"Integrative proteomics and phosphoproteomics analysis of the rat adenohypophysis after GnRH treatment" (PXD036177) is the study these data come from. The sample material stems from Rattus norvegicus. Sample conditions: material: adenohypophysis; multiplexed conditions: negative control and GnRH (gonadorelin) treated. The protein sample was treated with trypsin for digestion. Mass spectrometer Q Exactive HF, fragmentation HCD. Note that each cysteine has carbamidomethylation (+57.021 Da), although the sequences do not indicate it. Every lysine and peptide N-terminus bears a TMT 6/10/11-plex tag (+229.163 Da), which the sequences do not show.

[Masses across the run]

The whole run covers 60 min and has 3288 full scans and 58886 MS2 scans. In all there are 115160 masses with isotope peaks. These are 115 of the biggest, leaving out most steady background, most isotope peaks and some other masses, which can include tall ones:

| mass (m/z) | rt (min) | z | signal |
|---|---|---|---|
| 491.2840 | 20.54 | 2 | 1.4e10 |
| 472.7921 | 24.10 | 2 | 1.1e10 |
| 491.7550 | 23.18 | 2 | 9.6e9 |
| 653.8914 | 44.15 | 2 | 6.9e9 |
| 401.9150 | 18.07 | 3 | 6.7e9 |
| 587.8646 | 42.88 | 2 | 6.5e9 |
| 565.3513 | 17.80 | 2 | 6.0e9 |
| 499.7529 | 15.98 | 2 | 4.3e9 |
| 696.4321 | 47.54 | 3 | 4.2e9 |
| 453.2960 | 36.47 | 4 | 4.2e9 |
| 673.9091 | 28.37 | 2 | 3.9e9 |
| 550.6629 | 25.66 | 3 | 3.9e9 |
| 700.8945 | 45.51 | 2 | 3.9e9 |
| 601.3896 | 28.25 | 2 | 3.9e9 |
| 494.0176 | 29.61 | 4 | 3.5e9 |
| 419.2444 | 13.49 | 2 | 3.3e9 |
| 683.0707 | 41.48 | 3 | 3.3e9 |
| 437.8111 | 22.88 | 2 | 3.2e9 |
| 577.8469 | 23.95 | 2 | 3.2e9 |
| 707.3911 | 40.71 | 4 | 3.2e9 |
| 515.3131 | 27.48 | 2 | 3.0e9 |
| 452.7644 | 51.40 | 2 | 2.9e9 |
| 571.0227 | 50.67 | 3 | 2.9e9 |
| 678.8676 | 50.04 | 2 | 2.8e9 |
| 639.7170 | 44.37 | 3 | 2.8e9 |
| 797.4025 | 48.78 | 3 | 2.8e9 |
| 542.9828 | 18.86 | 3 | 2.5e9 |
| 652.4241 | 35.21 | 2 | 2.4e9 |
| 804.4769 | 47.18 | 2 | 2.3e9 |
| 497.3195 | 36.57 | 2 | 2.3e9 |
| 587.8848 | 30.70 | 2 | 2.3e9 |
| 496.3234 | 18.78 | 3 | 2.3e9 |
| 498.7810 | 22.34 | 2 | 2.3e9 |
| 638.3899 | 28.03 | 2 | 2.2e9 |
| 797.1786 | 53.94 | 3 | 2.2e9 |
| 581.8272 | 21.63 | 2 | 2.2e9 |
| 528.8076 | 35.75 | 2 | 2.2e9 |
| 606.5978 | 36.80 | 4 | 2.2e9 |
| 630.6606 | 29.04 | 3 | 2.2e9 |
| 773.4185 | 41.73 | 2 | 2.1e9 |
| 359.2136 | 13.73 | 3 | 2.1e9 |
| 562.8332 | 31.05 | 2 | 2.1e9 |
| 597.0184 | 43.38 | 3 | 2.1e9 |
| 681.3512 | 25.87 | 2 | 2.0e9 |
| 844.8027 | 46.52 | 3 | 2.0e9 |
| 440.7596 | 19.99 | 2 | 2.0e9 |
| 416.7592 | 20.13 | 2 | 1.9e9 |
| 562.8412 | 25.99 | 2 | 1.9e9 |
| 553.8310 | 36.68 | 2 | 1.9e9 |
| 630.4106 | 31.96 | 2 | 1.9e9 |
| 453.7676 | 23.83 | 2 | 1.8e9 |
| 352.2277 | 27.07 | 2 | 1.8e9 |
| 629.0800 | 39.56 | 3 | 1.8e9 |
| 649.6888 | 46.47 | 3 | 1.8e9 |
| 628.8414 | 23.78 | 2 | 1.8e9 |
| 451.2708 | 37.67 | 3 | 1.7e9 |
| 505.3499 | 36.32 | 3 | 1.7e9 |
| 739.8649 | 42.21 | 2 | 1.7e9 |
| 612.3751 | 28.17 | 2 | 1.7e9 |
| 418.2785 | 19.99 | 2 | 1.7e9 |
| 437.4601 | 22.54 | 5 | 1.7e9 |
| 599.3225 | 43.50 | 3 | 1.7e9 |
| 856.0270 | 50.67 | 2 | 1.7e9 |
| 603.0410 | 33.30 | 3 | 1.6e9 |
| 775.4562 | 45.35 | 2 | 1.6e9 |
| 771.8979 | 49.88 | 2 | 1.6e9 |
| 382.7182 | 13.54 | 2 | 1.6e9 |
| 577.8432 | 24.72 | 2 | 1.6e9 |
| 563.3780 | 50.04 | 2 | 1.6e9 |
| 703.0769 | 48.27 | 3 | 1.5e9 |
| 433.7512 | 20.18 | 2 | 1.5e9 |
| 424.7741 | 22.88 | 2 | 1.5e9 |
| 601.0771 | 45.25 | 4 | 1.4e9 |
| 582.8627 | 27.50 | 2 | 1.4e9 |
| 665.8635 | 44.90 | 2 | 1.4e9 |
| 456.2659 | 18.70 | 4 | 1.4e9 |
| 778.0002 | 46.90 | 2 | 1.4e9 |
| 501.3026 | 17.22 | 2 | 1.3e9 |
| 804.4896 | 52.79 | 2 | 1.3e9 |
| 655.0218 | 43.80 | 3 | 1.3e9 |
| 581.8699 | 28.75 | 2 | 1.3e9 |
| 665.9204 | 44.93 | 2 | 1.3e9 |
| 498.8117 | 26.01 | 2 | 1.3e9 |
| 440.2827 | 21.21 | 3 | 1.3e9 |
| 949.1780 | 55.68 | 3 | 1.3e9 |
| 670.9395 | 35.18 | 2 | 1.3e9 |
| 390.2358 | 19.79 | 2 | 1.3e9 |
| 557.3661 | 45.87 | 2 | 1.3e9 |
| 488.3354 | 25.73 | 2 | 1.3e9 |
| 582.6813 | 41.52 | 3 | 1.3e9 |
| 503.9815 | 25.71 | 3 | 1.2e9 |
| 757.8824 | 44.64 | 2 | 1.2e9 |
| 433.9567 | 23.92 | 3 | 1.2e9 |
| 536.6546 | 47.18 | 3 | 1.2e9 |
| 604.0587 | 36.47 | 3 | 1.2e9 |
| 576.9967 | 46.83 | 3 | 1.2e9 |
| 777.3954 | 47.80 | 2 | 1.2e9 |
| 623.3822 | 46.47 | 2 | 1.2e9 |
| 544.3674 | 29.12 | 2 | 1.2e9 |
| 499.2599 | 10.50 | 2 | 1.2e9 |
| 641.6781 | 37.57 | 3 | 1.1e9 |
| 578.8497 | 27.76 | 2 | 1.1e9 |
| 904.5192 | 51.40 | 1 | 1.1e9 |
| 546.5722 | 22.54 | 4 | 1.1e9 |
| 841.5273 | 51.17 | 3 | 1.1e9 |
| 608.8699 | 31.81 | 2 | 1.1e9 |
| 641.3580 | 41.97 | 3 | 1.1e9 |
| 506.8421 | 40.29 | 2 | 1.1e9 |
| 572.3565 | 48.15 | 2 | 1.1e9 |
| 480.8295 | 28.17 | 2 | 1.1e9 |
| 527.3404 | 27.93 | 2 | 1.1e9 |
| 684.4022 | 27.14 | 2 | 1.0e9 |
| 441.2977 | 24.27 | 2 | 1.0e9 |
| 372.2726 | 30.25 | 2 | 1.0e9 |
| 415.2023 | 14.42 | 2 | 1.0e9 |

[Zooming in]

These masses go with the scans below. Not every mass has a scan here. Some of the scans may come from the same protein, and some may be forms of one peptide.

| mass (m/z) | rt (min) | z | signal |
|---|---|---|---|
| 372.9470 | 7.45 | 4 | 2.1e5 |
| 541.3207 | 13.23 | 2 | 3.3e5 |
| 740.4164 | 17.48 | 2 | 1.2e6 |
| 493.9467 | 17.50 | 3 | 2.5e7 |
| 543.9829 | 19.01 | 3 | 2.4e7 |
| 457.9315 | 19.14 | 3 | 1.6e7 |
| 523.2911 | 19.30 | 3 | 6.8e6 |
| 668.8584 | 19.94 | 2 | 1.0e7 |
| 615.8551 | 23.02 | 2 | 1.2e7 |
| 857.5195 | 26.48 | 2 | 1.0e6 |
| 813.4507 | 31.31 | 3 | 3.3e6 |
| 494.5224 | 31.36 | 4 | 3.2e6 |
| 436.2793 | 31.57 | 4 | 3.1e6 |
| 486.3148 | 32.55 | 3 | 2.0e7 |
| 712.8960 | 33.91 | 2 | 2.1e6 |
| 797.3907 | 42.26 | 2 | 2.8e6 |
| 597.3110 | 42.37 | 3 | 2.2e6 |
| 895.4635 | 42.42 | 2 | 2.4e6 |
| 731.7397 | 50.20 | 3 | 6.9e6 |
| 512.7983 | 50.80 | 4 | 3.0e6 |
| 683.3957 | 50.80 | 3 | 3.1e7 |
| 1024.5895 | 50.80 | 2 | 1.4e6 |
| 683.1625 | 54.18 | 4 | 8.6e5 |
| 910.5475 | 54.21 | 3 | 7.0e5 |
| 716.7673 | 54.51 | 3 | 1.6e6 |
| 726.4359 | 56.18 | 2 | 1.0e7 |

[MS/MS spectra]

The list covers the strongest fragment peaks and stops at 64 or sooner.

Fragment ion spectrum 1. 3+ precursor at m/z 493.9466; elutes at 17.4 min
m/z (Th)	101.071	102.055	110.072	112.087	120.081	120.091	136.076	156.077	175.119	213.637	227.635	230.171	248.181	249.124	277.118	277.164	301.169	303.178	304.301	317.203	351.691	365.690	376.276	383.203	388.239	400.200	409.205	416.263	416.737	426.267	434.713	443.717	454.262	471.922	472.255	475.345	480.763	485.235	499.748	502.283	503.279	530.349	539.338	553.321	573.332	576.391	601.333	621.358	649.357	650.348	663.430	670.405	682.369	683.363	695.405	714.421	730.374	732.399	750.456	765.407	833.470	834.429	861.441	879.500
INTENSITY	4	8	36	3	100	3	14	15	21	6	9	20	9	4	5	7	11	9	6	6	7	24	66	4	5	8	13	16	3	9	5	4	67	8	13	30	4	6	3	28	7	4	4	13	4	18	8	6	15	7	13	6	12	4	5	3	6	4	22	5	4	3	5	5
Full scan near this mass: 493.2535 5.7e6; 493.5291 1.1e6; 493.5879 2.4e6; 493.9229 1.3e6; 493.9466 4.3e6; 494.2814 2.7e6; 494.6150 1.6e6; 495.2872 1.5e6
Peak annotations:
102.055  imm. E
110.072  imm. H
120.081  imm. F
227.635  b2²⁺
230.171  cleaved tag
249.124  internal FE-CO
277.118  internal FE
301.169  b3²⁺
317.203  b1
365.690  b4²⁺
376.276  y1
400.200  b5-H2O²⁺
409.205  b5²⁺
426.267  a2
443.717  b6-H2O²⁺
454.262  b2
475.345  y2
573.332  a3
576.391  y3
601.333  b3
663.430  y4
730.374  b4
750.456  y5
879.500  y6
Peptide candidates:
#1 SHFESSTVK: 99%
From: Erythrocyte membrane protein band 4.1-like 3 (Epb41l3, A6KF70)
Probably co-isolated: SANFM[Oxidation]EHIQR (3+), giving y1 175.119, y2 303.178, b2 388.239, y3 416.263, b3 502.283, y4 553.321, y5 682.369

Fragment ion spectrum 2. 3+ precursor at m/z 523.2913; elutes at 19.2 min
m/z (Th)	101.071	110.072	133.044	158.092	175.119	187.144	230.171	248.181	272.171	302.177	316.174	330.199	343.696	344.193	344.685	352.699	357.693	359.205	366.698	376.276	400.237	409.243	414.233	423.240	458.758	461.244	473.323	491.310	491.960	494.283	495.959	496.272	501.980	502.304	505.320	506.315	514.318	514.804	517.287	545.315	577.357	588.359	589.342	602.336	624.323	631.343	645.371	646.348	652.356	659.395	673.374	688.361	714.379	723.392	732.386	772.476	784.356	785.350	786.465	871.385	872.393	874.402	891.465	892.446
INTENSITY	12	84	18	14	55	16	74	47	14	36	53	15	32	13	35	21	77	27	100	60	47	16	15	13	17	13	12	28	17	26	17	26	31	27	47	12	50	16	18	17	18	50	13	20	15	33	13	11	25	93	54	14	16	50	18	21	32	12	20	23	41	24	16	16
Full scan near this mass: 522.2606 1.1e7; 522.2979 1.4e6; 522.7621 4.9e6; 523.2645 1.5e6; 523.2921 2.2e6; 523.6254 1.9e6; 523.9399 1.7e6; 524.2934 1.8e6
Peak annotations:
110.072  imm. H
230.171  cleaved tag
316.174  b3²⁺
357.693  b4-H2O²⁺
366.698  b4²⁺
376.276  y1
414.233  b5-H2O²⁺
423.240  b5²⁺
458.758  b6²⁺
494.283  b2
505.320  y2
517.287  precursor-H2O³⁺
588.359  y3-CH4SO
631.343  b3
652.356  y3
659.395  y4-CH4SO
714.379  b4-H2O
723.392  y4
732.386  b4
772.476  y5-CH4SO
Peptide candidates:
#1 YTHTIAM[Oxidation]EK: 99%
From: Polyribonucleotide nucleotidyltransferase 1, mitochondrial (Pnpt1, G3V6G7)

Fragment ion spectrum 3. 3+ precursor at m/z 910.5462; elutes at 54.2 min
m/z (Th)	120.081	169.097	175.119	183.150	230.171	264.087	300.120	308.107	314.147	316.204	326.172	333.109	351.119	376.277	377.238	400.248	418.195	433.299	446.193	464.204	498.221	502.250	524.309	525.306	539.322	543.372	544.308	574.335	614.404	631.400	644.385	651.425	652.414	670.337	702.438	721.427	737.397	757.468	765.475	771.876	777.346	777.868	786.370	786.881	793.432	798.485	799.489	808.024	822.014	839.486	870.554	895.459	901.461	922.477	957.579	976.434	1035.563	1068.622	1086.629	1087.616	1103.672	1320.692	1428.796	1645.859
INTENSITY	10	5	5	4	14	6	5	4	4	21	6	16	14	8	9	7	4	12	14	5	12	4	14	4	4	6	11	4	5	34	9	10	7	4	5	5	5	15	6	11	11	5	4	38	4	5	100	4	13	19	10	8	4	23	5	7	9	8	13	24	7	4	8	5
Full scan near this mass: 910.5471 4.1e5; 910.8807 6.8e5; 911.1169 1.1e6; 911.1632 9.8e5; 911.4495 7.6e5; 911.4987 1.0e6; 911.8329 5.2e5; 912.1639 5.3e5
Peak annotations:
120.081  imm. F
230.171  cleaved tag
376.277  y1
377.238  b1
433.299  y2
524.309  b2
544.308  y8²⁺
651.425  b7²⁺
765.475  b9²⁺
822.014  b10²⁺
870.554  b11²⁺
1087.616  y8
1103.672  y16²⁺
1428.796  y11
Peptide candidates:
#1 FFPPILKPMLPPNAFQGK: 90%
From: 2,4-dienoyl-CoA reductase [(3E)-enoyl-CoA-producing], mitochondrial (Decr1, Q64591)

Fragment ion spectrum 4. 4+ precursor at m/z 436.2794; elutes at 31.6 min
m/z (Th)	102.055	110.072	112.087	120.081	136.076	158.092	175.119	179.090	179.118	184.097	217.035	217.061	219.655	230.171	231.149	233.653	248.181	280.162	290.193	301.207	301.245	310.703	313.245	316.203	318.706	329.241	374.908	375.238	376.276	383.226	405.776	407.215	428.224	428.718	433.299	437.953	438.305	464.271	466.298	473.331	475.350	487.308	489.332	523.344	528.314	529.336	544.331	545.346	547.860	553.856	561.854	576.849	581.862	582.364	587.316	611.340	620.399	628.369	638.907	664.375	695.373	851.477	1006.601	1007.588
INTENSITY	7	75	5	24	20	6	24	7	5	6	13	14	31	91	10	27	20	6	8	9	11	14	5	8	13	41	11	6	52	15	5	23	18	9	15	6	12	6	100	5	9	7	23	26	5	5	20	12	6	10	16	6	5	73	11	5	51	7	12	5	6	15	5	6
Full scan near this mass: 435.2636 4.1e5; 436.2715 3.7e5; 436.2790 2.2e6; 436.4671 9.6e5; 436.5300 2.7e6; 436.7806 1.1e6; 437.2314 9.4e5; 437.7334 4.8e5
Peak annotations:
102.055  imm. E
110.072  imm. H
120.081  imm. F
230.171  cleaved tag
233.653  b2²⁺
290.193  b3²⁺
301.245  a1
310.703  y3²⁺
318.706  b4²⁺
329.241  b1
374.908  b6³⁺
376.276  y1
383.226  b5²⁺
438.305  a2
466.298  b2
487.308  internal EK
489.332  y4²⁺
523.344  y2
544.331  internal GEK
545.346  y5-NH3²⁺
553.856  y5²⁺
561.854  b6²⁺
582.364  y6²⁺
620.399  y3
638.907  y7²⁺
Peptide candidates:
#1 VHLGEKPFK: 99%
From: Zinc finger protein 62 (Zfp62, A0A8I6GD67)

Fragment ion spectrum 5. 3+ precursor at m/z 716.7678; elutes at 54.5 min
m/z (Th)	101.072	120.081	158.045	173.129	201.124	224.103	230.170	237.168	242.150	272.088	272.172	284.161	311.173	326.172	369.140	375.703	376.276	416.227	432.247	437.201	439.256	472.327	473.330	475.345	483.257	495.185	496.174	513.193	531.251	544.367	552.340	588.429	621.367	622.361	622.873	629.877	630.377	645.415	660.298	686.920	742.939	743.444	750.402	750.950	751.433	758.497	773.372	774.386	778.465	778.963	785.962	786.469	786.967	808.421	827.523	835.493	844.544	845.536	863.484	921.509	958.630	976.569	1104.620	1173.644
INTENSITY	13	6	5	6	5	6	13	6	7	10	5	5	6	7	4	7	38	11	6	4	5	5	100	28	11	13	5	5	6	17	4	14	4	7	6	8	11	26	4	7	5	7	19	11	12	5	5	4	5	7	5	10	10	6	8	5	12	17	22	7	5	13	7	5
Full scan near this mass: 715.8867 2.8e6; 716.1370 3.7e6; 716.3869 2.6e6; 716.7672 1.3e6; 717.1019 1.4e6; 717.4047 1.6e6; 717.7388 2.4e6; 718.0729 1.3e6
Peak annotations:
101.072  imm. Q
230.170  cleaved tag
376.276  y1
475.345  y2
552.340  y12³⁺
588.429  y3
750.402  b4
827.523  y5-NH3
835.493  a5
844.544  y5
863.484  b5
976.569  b6
1104.620  b7
1173.644  b8-H2O
Peptide candidates:
#1 YTQQIIQSIQQLVK: 99%
From: Polyribonucleotide nucleotidyltransferase 1, mitochondrial (Pnpt1, G3V6G7)

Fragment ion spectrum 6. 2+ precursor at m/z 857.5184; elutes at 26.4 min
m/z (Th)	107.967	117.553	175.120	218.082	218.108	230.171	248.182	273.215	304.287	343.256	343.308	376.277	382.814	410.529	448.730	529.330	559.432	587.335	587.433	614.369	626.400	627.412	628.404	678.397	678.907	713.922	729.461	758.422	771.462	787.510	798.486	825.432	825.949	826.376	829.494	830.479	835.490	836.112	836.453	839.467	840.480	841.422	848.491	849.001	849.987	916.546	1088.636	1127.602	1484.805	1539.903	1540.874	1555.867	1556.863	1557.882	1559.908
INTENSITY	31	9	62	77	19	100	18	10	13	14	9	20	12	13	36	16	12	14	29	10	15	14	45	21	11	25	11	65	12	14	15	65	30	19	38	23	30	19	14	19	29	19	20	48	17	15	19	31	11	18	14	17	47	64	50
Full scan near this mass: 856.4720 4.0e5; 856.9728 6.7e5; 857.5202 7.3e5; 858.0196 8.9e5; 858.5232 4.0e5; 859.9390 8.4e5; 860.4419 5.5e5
Peak annotations:
175.120  y1
230.171  cleaved tag
559.432  a1
587.433  b1
626.400  y6
678.397  b9²⁺
713.922  b10²⁺
787.510  b3
798.486  y8
849.001  precursor-NH3²⁺
916.546  b4
1088.636  b6
1127.602  y11
1539.903  b11
Peptide candidates:
#1 KAEEATPVAALR: 99%
From: Erythrocyte membrane protein band 4.1-like 3 (Epb41l3, A6KF70)

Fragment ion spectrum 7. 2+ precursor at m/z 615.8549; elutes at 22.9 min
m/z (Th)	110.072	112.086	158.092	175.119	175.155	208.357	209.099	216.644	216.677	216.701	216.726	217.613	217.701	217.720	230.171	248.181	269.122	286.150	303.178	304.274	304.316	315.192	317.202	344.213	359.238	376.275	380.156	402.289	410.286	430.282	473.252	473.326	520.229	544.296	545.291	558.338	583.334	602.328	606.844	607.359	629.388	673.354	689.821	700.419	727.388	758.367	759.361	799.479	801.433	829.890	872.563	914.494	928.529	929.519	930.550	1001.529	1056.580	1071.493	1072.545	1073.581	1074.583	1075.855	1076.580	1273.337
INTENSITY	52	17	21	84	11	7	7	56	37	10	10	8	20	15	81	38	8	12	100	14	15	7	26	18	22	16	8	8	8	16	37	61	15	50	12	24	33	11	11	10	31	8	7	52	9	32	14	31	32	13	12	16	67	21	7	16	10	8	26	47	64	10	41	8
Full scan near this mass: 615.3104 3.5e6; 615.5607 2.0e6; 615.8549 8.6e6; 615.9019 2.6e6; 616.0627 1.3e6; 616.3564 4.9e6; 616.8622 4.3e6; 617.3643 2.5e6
Peak annotations:
112.086  imm. R-NH3
158.092  y1-NH3
175.119  y1
230.171  cleaved tag
286.150  y2-NH3
303.178  y2
317.202  b1
402.289  a2
430.282  b2
558.338  b3
602.328  y5
606.844  precursor-H2O²⁺
629.388  b4
673.354  y6
700.419  b5
799.479  b6
801.433  y7
914.494  y8
928.529  b7
1056.580  b8
Peptide candidates:
#1 SLQAAVEQR: 99%
From: Vimentin-type intermediate filament-associated coiled-coil protein (Vmac, Q6QZQ4)

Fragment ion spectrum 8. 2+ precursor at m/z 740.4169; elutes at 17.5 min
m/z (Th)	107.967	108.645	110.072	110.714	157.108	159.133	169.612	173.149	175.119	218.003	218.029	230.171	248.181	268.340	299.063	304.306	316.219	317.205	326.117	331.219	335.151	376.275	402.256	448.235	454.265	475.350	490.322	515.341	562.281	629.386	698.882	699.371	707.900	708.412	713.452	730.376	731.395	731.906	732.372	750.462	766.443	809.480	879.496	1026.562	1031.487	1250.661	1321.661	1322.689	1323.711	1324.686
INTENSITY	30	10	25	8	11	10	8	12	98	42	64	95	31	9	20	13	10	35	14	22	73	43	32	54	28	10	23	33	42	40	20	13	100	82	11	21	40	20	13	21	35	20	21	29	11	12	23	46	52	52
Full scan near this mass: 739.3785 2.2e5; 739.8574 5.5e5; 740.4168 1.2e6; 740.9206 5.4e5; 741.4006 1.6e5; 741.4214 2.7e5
Same neutral mass as scan 1, in a different charge state and at about the same time. Shared peaks include that scan's b1, b2, b4, y1, y2, y5 and y6.
Peak annotations:
110.072  imm. H
230.171  cleaved tag
317.205  b1
376.275  y1
454.265  b2
475.350  y2
730.376  b4
731.906  precursor-NH3²⁺
750.462  y5
879.496  y6
1026.562  y7
Peptide candidates:
#1 SHFESSTVK: 99%
From: Erythrocyte membrane protein band 4.1-like 3 (Epb41l3, A6KF70)

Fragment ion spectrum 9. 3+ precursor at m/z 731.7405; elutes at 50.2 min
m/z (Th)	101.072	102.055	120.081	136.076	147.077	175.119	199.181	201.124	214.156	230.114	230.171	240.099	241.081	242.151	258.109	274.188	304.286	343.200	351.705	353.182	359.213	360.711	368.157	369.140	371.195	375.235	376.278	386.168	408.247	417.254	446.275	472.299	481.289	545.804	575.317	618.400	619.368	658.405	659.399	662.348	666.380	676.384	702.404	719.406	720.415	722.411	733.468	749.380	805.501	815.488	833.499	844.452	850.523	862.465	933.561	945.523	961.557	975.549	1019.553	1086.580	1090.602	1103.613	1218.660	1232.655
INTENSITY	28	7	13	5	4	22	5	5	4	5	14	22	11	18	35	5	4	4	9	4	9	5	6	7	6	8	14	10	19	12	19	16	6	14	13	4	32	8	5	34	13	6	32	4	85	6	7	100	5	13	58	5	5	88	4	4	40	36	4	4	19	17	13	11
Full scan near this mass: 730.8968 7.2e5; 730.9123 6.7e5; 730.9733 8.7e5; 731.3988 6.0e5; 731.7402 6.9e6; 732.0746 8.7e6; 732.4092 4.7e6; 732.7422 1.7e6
Peak annotations:
101.072  imm. Q
102.055  imm. E
120.081  imm. F
175.119  y1
201.124  internal LS
214.156  internal LQ-CO
230.114  internal QE-CO
230.171  cleaved tag
240.099  internal QE-H2O
242.151  internal LQ
258.109  internal QE
274.188  y2
343.200  internal TLQ
353.182  internal LQE-H2O
359.213  b1
368.157  internal QEQ-H2O
371.195  internal LQE
375.235  y3
386.168  internal QEQ
446.275  y4
472.299  b2
575.317  y5
619.368  b3
662.348  y6
702.404  b4-H2O
720.415  b4
749.380  y7
805.501  a5
815.488  b5-H2O
833.499  b5
844.452  y8-H2O
862.465  y8
933.561  a6
961.557  b6
975.549  y9
1086.580  y10-NH3
1090.602  b7
1103.613  y10
1218.660  b8
1232.655  y11
Peptide candidates:
#1 EIFTLQEQLLSSEATVR: 99%
From: Vimentin-type intermediate filament-associated coiled-coil protein (Vmac, Q6QZQ4)

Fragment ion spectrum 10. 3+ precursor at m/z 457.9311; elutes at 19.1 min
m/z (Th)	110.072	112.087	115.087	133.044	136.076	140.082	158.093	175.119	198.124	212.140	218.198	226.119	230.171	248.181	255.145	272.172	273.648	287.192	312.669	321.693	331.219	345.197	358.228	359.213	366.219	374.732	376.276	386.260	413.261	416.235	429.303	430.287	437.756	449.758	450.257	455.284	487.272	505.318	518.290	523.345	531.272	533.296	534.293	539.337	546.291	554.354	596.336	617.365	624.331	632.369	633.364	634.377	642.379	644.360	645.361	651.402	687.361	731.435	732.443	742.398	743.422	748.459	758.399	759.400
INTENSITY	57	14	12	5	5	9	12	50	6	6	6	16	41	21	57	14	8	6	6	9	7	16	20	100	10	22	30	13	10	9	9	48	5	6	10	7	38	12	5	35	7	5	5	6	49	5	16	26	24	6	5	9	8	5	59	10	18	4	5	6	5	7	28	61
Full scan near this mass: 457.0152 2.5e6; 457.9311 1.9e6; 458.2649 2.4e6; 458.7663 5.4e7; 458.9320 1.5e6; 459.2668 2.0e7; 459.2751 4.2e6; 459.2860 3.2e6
Peak annotations:
110.072  imm. H
230.171  cleaved tag
312.669  b4²⁺
345.197  b1
366.219  y4-NH3²⁺
374.732  y4²⁺
376.276  y1
416.235  b2
487.272  b3
523.345  y2
596.336  a4
624.331  b4
634.377  y3-NH3
651.402  y3
731.435  y4-NH3
748.459  y4
Peptide candidates:
#1 DAAHPQFK: 99%
From: Isochorismatase domain containing 2A (Isoc2a, A0A8I6GL72)

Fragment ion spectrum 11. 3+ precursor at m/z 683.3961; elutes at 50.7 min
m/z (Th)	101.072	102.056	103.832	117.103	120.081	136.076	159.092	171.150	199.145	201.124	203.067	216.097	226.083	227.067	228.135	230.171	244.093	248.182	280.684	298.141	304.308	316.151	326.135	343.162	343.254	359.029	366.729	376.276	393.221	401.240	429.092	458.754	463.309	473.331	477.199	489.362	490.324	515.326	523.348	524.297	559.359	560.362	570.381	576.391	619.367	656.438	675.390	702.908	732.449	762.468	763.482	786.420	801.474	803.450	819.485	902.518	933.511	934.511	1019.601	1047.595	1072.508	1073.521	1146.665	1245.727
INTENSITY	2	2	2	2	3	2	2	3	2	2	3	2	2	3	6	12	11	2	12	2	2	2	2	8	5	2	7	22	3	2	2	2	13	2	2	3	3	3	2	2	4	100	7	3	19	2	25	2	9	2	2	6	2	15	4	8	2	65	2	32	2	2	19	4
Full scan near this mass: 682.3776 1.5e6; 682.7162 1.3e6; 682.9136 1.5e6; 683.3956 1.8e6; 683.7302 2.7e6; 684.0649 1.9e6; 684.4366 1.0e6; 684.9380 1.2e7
Peak annotations:
101.072  imm. Q
102.056  imm. E
120.081  imm. F
171.150  internal VV-CO
199.145  internal VV
201.124  internal IS
203.067  internal SD
216.097  internal QD-CO
228.135  internal VQ
230.171  cleaved tag
244.093  internal QD
280.684  y3²⁺
298.141  internal ISD-H2O
316.151  internal ISD
343.162  internal VQD
343.254  b1
376.276  y1
393.221  y5-H2O²⁺
463.309  y2
490.324  b2
560.362  y3
619.367  b3
675.390  y4
732.449  b4
786.420  y5-NH3
801.474  b5-H2O
803.450  y5
819.485  b5
902.518  y6
934.511  b6
1019.601  a7
1047.595  b7
1146.665  b8
1245.727  b9
Peptide candidates:
#1 LFEISDIVVQDPSK: 99%
From: Phenylalanine--tRNA ligase beta subunit (Farsb, Q68FT7)

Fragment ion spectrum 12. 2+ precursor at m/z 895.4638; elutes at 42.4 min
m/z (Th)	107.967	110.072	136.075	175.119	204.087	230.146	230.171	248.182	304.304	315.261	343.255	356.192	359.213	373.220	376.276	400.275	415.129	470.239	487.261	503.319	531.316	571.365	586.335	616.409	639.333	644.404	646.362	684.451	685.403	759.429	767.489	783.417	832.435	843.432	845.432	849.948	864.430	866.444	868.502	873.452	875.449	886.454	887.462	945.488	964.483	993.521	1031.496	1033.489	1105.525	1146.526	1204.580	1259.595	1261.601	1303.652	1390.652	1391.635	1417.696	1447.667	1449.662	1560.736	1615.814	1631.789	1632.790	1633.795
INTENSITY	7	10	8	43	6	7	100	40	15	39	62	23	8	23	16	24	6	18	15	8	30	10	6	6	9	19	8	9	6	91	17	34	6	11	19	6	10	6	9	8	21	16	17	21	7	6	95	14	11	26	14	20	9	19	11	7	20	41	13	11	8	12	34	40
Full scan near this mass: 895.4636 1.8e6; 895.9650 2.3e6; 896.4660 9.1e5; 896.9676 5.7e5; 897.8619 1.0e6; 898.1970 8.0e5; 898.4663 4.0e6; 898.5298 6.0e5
Peak annotations:
175.119  y1
230.171  cleaved tag
315.261  a1
343.255  b1
356.192  y3-NH3
373.220  y3
400.275  b2
470.239  y4-NH3
487.261  y4
503.319  a3
531.316  b3
586.335  y5
616.409  a4
644.404  b4
685.403  y6
759.429  b5
845.432  y7
886.454  precursor-H2O²⁺
945.488  b7
1031.496  y9
1105.525  b8
1146.526  y10
1204.580  b9
1259.595  y11
1303.652  b10
1390.652  y12
1417.696  b11
1447.667  y13
1615.814  b13
Peptide candidates:
#1 IGMIDGECVVNPTR: 99%
From: Polyribonucleotide nucleotidyltransferase 1, mitochondrial (Pnpt1, G3V6G7)

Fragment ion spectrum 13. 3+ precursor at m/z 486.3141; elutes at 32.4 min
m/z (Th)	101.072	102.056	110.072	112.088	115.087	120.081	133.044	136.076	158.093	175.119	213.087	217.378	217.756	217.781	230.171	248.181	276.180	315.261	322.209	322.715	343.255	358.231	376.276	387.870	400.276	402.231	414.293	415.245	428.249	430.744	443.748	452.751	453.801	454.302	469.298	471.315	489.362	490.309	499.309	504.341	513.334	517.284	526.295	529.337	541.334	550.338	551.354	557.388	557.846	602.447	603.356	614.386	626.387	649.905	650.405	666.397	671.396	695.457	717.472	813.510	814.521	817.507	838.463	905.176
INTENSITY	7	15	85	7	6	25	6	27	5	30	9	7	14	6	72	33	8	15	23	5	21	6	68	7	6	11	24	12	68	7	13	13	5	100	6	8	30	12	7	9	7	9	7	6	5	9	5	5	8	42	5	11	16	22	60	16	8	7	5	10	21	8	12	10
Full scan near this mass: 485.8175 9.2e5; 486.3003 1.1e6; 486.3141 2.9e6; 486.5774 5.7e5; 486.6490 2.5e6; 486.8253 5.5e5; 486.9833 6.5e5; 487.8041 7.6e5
Peak annotations:
112.088  imm. R-NH3
230.171  cleaved tag
315.261  a1
322.209  b4²⁺
343.255  b1
376.276  y1
400.276  b2
428.249  b6²⁺
469.298  b3-H2O
489.362  y2
529.337  y7²⁺
541.334  b8²⁺
557.846  y8²⁺
602.447  y3
626.387  b4-NH3
717.472  y4
814.521  y5
838.463  b6-NH3
Peptide candidates:
#1 LGSRPDLIK: 99%
From: Inactive hydroxysteroid dehydrogenase-like protein 1 (Hsdl1, Q4V8B7)

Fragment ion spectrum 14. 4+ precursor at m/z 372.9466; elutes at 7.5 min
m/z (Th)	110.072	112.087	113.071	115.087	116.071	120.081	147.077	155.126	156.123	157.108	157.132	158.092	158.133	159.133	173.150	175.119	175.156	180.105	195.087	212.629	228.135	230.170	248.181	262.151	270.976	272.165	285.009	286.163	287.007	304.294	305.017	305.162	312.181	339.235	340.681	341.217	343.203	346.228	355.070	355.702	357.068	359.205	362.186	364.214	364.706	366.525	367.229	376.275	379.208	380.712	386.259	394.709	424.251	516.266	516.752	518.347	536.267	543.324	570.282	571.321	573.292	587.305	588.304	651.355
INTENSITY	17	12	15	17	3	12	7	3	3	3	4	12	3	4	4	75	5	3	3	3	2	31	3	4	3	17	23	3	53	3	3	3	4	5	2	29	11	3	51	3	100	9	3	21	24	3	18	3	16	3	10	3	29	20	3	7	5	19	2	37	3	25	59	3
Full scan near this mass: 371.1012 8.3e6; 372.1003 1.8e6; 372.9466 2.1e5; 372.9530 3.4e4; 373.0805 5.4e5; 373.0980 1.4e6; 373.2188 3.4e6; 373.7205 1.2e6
Peak annotations:
110.072  imm. H
112.087  imm. R-NH3
120.081  imm. F
157.108  y1-H2O
158.092  y1-NH3
175.119  y1
180.105  y3²⁺
230.170  cleaved tag
262.151  y2
339.235  a1
359.205  y3
367.229  b1
394.709  b4²⁺
651.355  b3
Peptide candidates:
#1 HFHHGEGVPSR: 90%
From: E3 ubiquitin-protein ligase CBL (Cblb, A0A0G2K8K2)

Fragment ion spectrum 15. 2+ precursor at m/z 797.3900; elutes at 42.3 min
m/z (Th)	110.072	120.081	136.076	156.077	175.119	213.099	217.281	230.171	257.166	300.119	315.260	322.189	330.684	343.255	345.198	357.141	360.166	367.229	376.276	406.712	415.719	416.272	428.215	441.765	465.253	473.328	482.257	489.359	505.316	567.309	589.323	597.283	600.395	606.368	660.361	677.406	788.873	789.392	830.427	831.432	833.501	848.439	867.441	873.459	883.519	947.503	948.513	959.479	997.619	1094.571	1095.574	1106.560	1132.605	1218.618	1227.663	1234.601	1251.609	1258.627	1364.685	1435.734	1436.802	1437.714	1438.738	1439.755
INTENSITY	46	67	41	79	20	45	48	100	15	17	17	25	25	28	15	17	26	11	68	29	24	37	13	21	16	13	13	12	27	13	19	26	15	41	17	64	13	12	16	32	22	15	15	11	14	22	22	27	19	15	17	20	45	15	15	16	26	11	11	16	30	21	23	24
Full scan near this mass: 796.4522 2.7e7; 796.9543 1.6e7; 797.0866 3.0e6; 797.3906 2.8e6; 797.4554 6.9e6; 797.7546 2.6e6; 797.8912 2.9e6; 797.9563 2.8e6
Peak annotations:
110.072  imm. H
120.081  imm. F
156.077  y1
213.099  y2
230.171  cleaved tag
315.260  a1
343.255  b1
360.166  y3
589.323  b3
788.873  precursor-NH3²⁺
831.432  b5
959.479  b6
1106.560  b7
1234.601  b8
Peptide candidates:
#1 LMDNQQFQFGH: 99%
From: Alkyldihydroxyacetonephosphate synthase, peroxisomal (Agps, Q9EQR2)

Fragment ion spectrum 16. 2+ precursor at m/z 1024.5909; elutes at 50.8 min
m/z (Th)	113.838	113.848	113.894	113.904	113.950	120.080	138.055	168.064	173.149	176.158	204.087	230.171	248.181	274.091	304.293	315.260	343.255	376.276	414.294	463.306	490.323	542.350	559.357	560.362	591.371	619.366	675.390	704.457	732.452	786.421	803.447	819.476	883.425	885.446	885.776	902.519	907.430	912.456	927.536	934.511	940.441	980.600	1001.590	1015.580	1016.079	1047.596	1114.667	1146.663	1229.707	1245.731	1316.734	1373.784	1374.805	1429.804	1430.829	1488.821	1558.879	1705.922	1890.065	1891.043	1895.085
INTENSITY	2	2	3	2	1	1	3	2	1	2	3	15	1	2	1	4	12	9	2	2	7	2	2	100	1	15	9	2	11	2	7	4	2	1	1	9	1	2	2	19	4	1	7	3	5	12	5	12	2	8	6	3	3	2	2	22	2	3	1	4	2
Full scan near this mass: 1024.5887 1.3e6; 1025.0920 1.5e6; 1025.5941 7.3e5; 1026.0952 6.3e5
Same neutral mass as scan 11, at another charge and at about the same time. The peaks in common include scan 11's b8, b9, y1, y2, y3, y4, y5 and y6.
Peak annotations:
120.080  imm. F
230.171  cleaved tag
315.260  a1
343.255  b1
376.276  y1
463.306  y2
490.323  b2
542.350  y3-H2O
560.362  y3
591.371  a3
619.366  b3
675.390  y4
704.457  a4
732.452  b4
786.421  y5-NH3
803.447  y5
819.476  b5
902.519  y6
934.511  b6
1001.590  y7
1015.580  precursor-H2O²⁺
1016.079  precursor-NH3²⁺
1047.596  b7
1114.667  y8
1146.663  b8
1229.707  y9
1245.731  b9
1316.734  y10
1373.784  b10
1429.804  y11
1488.821  b11
1705.922  y13
Peptide candidates:
#1 LFEISDIVVQDPSK: 99%
From: Phenylalanine--tRNA ligase beta subunit (Farsb, Q68FT7)

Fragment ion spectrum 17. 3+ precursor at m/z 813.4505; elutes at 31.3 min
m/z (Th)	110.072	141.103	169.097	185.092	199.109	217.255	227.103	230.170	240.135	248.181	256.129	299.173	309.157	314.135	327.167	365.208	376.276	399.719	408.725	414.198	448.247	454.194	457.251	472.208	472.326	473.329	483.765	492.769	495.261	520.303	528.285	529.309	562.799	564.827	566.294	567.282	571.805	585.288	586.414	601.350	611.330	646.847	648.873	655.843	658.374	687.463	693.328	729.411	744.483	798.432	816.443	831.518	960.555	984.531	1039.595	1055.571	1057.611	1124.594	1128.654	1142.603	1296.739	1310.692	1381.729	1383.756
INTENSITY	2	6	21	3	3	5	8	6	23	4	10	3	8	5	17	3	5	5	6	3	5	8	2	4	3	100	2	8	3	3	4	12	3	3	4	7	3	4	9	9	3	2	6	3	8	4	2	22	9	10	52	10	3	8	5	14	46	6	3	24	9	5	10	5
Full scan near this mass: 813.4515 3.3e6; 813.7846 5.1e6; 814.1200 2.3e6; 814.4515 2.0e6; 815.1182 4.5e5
Peak annotations:
141.103  internal PA-CO
169.097  internal PA
185.092  internal SP
199.109  internal PE-CO
227.103  internal PE
230.170  cleaved tag
240.135  internal PAA
256.129  internal ASP
314.135  internal PES
327.167  internal ASPA
376.276  y1
472.208  internal PESGT
473.329  y2
495.261  internal PAASPA
520.303  y8-H2O²⁺
529.309  y8²⁺
564.827  y9²⁺
585.288  internal PESGTI
586.414  y3
601.350  b5
648.873  y11²⁺
658.374  b6
687.463  y4
729.411  b7
744.483  y5
798.432  b8-H2O
816.443  b8
831.518  y6
960.555  y7
984.531  b10
1039.595  y8-H2O
1055.571  b11
1057.611  y8
1124.594  b12-H2O
1128.654  y9
1142.603  b12
1296.739  y11
1310.692  b14
1381.729  b15
Peptide candidates:
#1 AASAAGASPAASPAAPESGTIPK: 99%
From: Alkyldihydroxyacetonephosphate synthase, peroxisomal (Agps, Q9EQR2)

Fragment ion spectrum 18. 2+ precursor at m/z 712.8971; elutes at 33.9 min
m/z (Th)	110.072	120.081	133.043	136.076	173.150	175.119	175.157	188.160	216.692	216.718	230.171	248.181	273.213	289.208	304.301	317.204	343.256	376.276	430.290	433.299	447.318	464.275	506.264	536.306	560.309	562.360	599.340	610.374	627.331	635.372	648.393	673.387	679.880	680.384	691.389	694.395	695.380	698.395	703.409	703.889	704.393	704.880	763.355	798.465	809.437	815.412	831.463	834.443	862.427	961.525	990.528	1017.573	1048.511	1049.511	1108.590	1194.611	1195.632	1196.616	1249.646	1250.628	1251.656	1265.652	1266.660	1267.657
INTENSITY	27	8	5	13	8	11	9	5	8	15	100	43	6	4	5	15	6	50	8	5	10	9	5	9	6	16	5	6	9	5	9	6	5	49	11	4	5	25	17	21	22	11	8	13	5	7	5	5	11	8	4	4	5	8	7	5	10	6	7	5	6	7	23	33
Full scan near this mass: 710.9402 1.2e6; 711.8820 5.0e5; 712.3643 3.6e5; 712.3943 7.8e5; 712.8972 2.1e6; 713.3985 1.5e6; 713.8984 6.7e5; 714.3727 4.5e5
Peak annotations:
120.081  imm. F
136.076  imm. Y
230.171  cleaved tag
289.208  a1
317.204  b1
376.276  y1
430.290  y2-NH3
447.318  y2
464.275  b2
599.340  a3
610.374  y3
627.331  b3
694.395  y4-NH3
703.889  precursor-H2O²⁺
704.393  precursor-NH3²⁺
798.465  y5
815.412  b5
961.525  y6
1049.511  b7
1108.590  y7
Peptide candidates:
#1 SFYSTYAK: 99%
From: Similar to solute carrier family 25, member 35, isoform CRA_a (Slc25a35, F7F327)

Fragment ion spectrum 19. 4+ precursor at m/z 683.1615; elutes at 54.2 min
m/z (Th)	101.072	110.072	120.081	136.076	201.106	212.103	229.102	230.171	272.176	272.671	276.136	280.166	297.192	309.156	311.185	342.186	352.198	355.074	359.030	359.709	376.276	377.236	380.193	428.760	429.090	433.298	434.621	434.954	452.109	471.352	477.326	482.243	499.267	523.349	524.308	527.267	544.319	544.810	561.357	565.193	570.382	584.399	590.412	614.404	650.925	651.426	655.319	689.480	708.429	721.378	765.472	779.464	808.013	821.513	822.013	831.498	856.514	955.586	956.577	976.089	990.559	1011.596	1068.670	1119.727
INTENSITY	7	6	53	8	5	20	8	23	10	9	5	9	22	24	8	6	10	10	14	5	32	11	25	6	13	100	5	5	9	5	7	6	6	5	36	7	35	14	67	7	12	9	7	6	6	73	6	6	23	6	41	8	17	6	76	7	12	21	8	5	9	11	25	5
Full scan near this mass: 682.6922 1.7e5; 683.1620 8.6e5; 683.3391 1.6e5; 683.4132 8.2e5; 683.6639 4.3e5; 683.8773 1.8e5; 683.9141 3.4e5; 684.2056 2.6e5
The same neutral mass as scan 3, at another charge and at about the same time. The peaks in common include scan 3's b1, b2, b7²⁺, b9²⁺, b10²⁺, y1 and y2.
Peak annotations:
101.072  imm. Q
120.081  imm. F
201.106  internal PM-CO
212.103  internal PN
229.102  internal PM
230.171  cleaved tag
272.671  y3-NH3²⁺
276.136  internal FQ
309.156  internal PPN
342.186  internal PML
376.276  y1
377.236  b1
380.193  internal PPNA
433.298  y2
471.352  internal LK
524.308  b2
561.357  y3
651.426  b7²⁺
655.319  internal PPNAFQ
708.429  y4
765.472  b9²⁺
779.464  y5
822.013  b10²⁺
831.498  b5
976.089  b13²⁺
990.559  y7
Peptide candidates:
#1 FFPPILKPMLPPNAFQGK: 99%
From: 2,4-dienoyl-CoA reductase [(3E)-enoyl-CoA-producing], mitochondrial (Decr1, Q64591)

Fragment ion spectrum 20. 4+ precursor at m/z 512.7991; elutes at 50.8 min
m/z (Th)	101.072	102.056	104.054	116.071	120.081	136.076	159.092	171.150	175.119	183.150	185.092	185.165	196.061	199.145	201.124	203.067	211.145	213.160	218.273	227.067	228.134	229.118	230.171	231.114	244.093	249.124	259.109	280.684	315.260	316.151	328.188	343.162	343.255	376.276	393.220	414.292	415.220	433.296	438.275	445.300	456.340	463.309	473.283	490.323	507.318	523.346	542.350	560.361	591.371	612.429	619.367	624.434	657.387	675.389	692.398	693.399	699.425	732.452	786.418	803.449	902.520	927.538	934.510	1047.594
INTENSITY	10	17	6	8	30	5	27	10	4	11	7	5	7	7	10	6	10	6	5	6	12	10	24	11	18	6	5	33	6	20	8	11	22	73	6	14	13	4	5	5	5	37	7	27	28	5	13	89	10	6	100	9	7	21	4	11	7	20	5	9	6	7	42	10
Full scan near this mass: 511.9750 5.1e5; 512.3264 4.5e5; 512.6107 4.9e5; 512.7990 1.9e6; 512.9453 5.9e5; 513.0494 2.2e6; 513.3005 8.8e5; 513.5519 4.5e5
Same neutral mass as scan 16, at another charge and at about the same time. Shared peaks include scan 16's b6, b7, y1, y2, y3, y4, y5 and y6.
Peak annotations:
101.072  imm. Q
102.056  imm. E
120.081  imm. F
171.150  internal VV-CO
185.092  internal PS
185.165  internal IV-CO
199.145  internal VV
201.124  internal IS
203.067  internal SD
213.160  internal IV
228.134  internal VQ
229.118  internal DI
230.171  cleaved tag
244.093  internal QD
280.684  y3²⁺
315.260  a1
316.151  internal ISD
328.188  internal DIV
343.162  internal VQD
343.255  b1
376.276  y1
393.220  y5-H2O²⁺
415.220  internal SDIV
445.300  y2-H2O
463.309  y2
490.323  b2
542.350  y3-H2O
560.361  y3
591.371  a3
619.367  b3
675.389  y4
732.452  b4
786.418  y5-NH3
803.449  y5
902.520  y6
934.510  b6
1047.594  b7
Peptide candidates:
#1 LFEISDIVVQDPSK: 99%
From: Phenylalanine--tRNA ligase beta subunit (Farsb, Q68FT7)

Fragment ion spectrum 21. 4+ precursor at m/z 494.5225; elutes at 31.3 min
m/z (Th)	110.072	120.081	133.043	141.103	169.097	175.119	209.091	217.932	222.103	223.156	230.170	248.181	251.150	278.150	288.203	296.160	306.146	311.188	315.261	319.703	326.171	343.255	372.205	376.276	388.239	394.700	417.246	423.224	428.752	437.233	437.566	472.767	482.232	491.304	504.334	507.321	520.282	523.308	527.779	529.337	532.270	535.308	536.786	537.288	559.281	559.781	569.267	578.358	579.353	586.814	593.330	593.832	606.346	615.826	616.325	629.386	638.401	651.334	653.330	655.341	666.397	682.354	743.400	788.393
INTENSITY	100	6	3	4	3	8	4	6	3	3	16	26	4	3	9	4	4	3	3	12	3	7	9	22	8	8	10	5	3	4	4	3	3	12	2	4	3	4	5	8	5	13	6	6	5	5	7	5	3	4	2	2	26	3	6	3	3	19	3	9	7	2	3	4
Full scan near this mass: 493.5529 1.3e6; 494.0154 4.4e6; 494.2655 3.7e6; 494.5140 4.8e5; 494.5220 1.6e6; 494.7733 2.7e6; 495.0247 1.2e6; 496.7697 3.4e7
Peak annotations: no ion series assigned
Peptide candidates: none found
Part of the spectrum fits: GTFAHLSELHCDK (4+), giving y1 376.276, b2 388.239, y2 491.304, b3 535.308, b4 606.346, y3 651.334, b5 743.400, y4 788.393

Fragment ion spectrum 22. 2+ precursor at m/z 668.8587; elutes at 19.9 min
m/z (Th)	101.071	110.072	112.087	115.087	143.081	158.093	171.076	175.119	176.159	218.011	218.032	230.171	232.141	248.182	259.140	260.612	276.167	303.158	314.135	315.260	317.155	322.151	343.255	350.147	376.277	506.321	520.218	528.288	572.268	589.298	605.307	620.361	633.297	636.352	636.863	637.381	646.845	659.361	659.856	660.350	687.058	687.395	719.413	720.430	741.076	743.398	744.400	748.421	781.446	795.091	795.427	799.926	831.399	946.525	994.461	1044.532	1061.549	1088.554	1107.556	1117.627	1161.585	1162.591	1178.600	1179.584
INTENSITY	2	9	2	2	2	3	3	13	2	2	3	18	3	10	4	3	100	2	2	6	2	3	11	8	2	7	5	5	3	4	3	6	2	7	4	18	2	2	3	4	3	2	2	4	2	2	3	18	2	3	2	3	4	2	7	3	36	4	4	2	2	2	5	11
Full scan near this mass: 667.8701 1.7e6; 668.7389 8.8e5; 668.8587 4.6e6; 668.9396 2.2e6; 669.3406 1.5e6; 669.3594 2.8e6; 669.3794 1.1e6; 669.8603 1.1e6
Peak annotations:
101.071  imm. Q
112.087  imm. R-NH3
158.093  y1-NH3
175.119  y1
230.171  cleaved tag
259.140  y2-NH3
276.167  y2
314.135  internal PTD
315.260  a1
343.255  b1
506.321  b2
572.268  y5-NH3
589.298  y5
620.361  b3
659.856  precursor-H2O²⁺
660.350  precursor-NH3²⁺
720.430  a4
748.421  b4
831.399  y7
946.525  b6
994.461  y8
1044.532  b7-NH3
1061.549  b7
1162.591  b8
Peptide candidates:
#1 LYNQPTDTR: 99%
From: Similar to solute carrier family 25, member 35, isoform CRA_a (Slc25a35, F7F327)

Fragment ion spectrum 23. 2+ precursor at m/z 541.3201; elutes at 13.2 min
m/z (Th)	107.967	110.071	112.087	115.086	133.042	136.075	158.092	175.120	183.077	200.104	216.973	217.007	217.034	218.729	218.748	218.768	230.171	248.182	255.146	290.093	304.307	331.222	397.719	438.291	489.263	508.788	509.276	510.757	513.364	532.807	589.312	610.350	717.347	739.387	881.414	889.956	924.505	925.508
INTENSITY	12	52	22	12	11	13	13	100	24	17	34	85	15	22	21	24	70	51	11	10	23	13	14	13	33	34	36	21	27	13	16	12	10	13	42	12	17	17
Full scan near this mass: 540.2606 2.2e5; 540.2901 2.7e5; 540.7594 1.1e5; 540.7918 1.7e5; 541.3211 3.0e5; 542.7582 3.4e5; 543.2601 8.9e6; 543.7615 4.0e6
Peak annotations: no ion series assigned
Peptide candidates: none found

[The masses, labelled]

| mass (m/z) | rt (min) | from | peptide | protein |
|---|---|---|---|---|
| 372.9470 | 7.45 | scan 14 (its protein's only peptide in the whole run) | HFHHGEGVPSR | Cblb (rests on one peptide) |
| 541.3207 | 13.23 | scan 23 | unlabelled | - |
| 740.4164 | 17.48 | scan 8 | SHFESSTVK | Epb41l3 |
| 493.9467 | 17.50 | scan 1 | SHFESSTVK | Epb41l3 |
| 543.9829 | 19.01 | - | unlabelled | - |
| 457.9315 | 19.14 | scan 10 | DAAHPQFK | Isoc2a |
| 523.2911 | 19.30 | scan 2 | YTHTIAM[Oxidation]EK | Pnpt1 |
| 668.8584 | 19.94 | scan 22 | LYNQPTDTR | Slc25a35 |
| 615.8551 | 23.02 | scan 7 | SLQAAVEQR | Vmac |
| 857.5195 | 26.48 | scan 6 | KAEEATPVAALR | Epb41l3 |
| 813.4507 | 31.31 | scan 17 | AASAAGASPAASPAAPESGTIPK | Agps |
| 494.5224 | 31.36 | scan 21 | unlabelled | - |
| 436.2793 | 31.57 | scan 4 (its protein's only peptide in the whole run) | VHLGEKPFK | Zfp62 (rests on one peptide) |
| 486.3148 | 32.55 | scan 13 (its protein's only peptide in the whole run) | LGSRPDLIK | Hsdl1 (rests on one peptide) |
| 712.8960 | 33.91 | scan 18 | SFYSTYAK | Slc25a35 |
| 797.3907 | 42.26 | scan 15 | LMDNQQFQFGH | Agps |
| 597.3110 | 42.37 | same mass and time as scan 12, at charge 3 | IGMIDGECVVNPTR | Pnpt1 |
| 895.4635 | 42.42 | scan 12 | IGMIDGECVVNPTR | Pnpt1 |
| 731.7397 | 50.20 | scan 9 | EIFTLQEQLLSSEATVR | Vmac |
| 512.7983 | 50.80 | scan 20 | LFEISDIVVQDPSK | Farsb |
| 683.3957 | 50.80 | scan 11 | LFEISDIVVQDPSK | Farsb |
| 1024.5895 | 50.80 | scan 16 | LFEISDIVVQDPSK | Farsb |
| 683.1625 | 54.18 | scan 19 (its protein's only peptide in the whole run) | FFPPILKPMLPPNAFQGK | Decr1 (rests on one peptide) |
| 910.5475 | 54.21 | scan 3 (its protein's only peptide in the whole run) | FFPPILKPMLPPNAFQGK | Decr1 (rests on one peptide) |
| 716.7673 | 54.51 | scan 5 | YTQQIIQSIQQLVK | Pnpt1 |
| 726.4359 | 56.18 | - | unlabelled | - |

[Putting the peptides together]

- Scans 1, 6 and 8: 2 peptides of Erythrocyte membrane protein band 4.1-like 3 (Epb41l3, A6KF70). These scans cover residues 508-519 and 962-970 of its 1105 residues.
- Scans 2, 5 and 12: 3 peptides of Polyribonucleotide nucleotidyltransferase 1, mitochondrial (Pnpt1, G3V6G7). These scans cover residues 193-206, 251-264 and 286-294 of its 784 residues.
- Scans 7 and 9: 2 peptides of Vimentin-type intermediate filament-associated coiled-coil protein (Vmac, Q6QZQ4). These scans cover residues 65-90 of its 171 residues.
- Scans 15 and 17: 2 peptides of Alkyldihydroxyacetonephosphate synthase, peroxisomal (Agps, Q9EQR2). These scans cover residues 49-71 and 406-416 of its 644 residues.
- Scans 18 and 22: 2 peptides of Similar to solute carrier family 25, member 35, isoform CRA_a (Slc25a35, F7F327). These scans cover residues 233-241 and 293-300 of its 300 residues.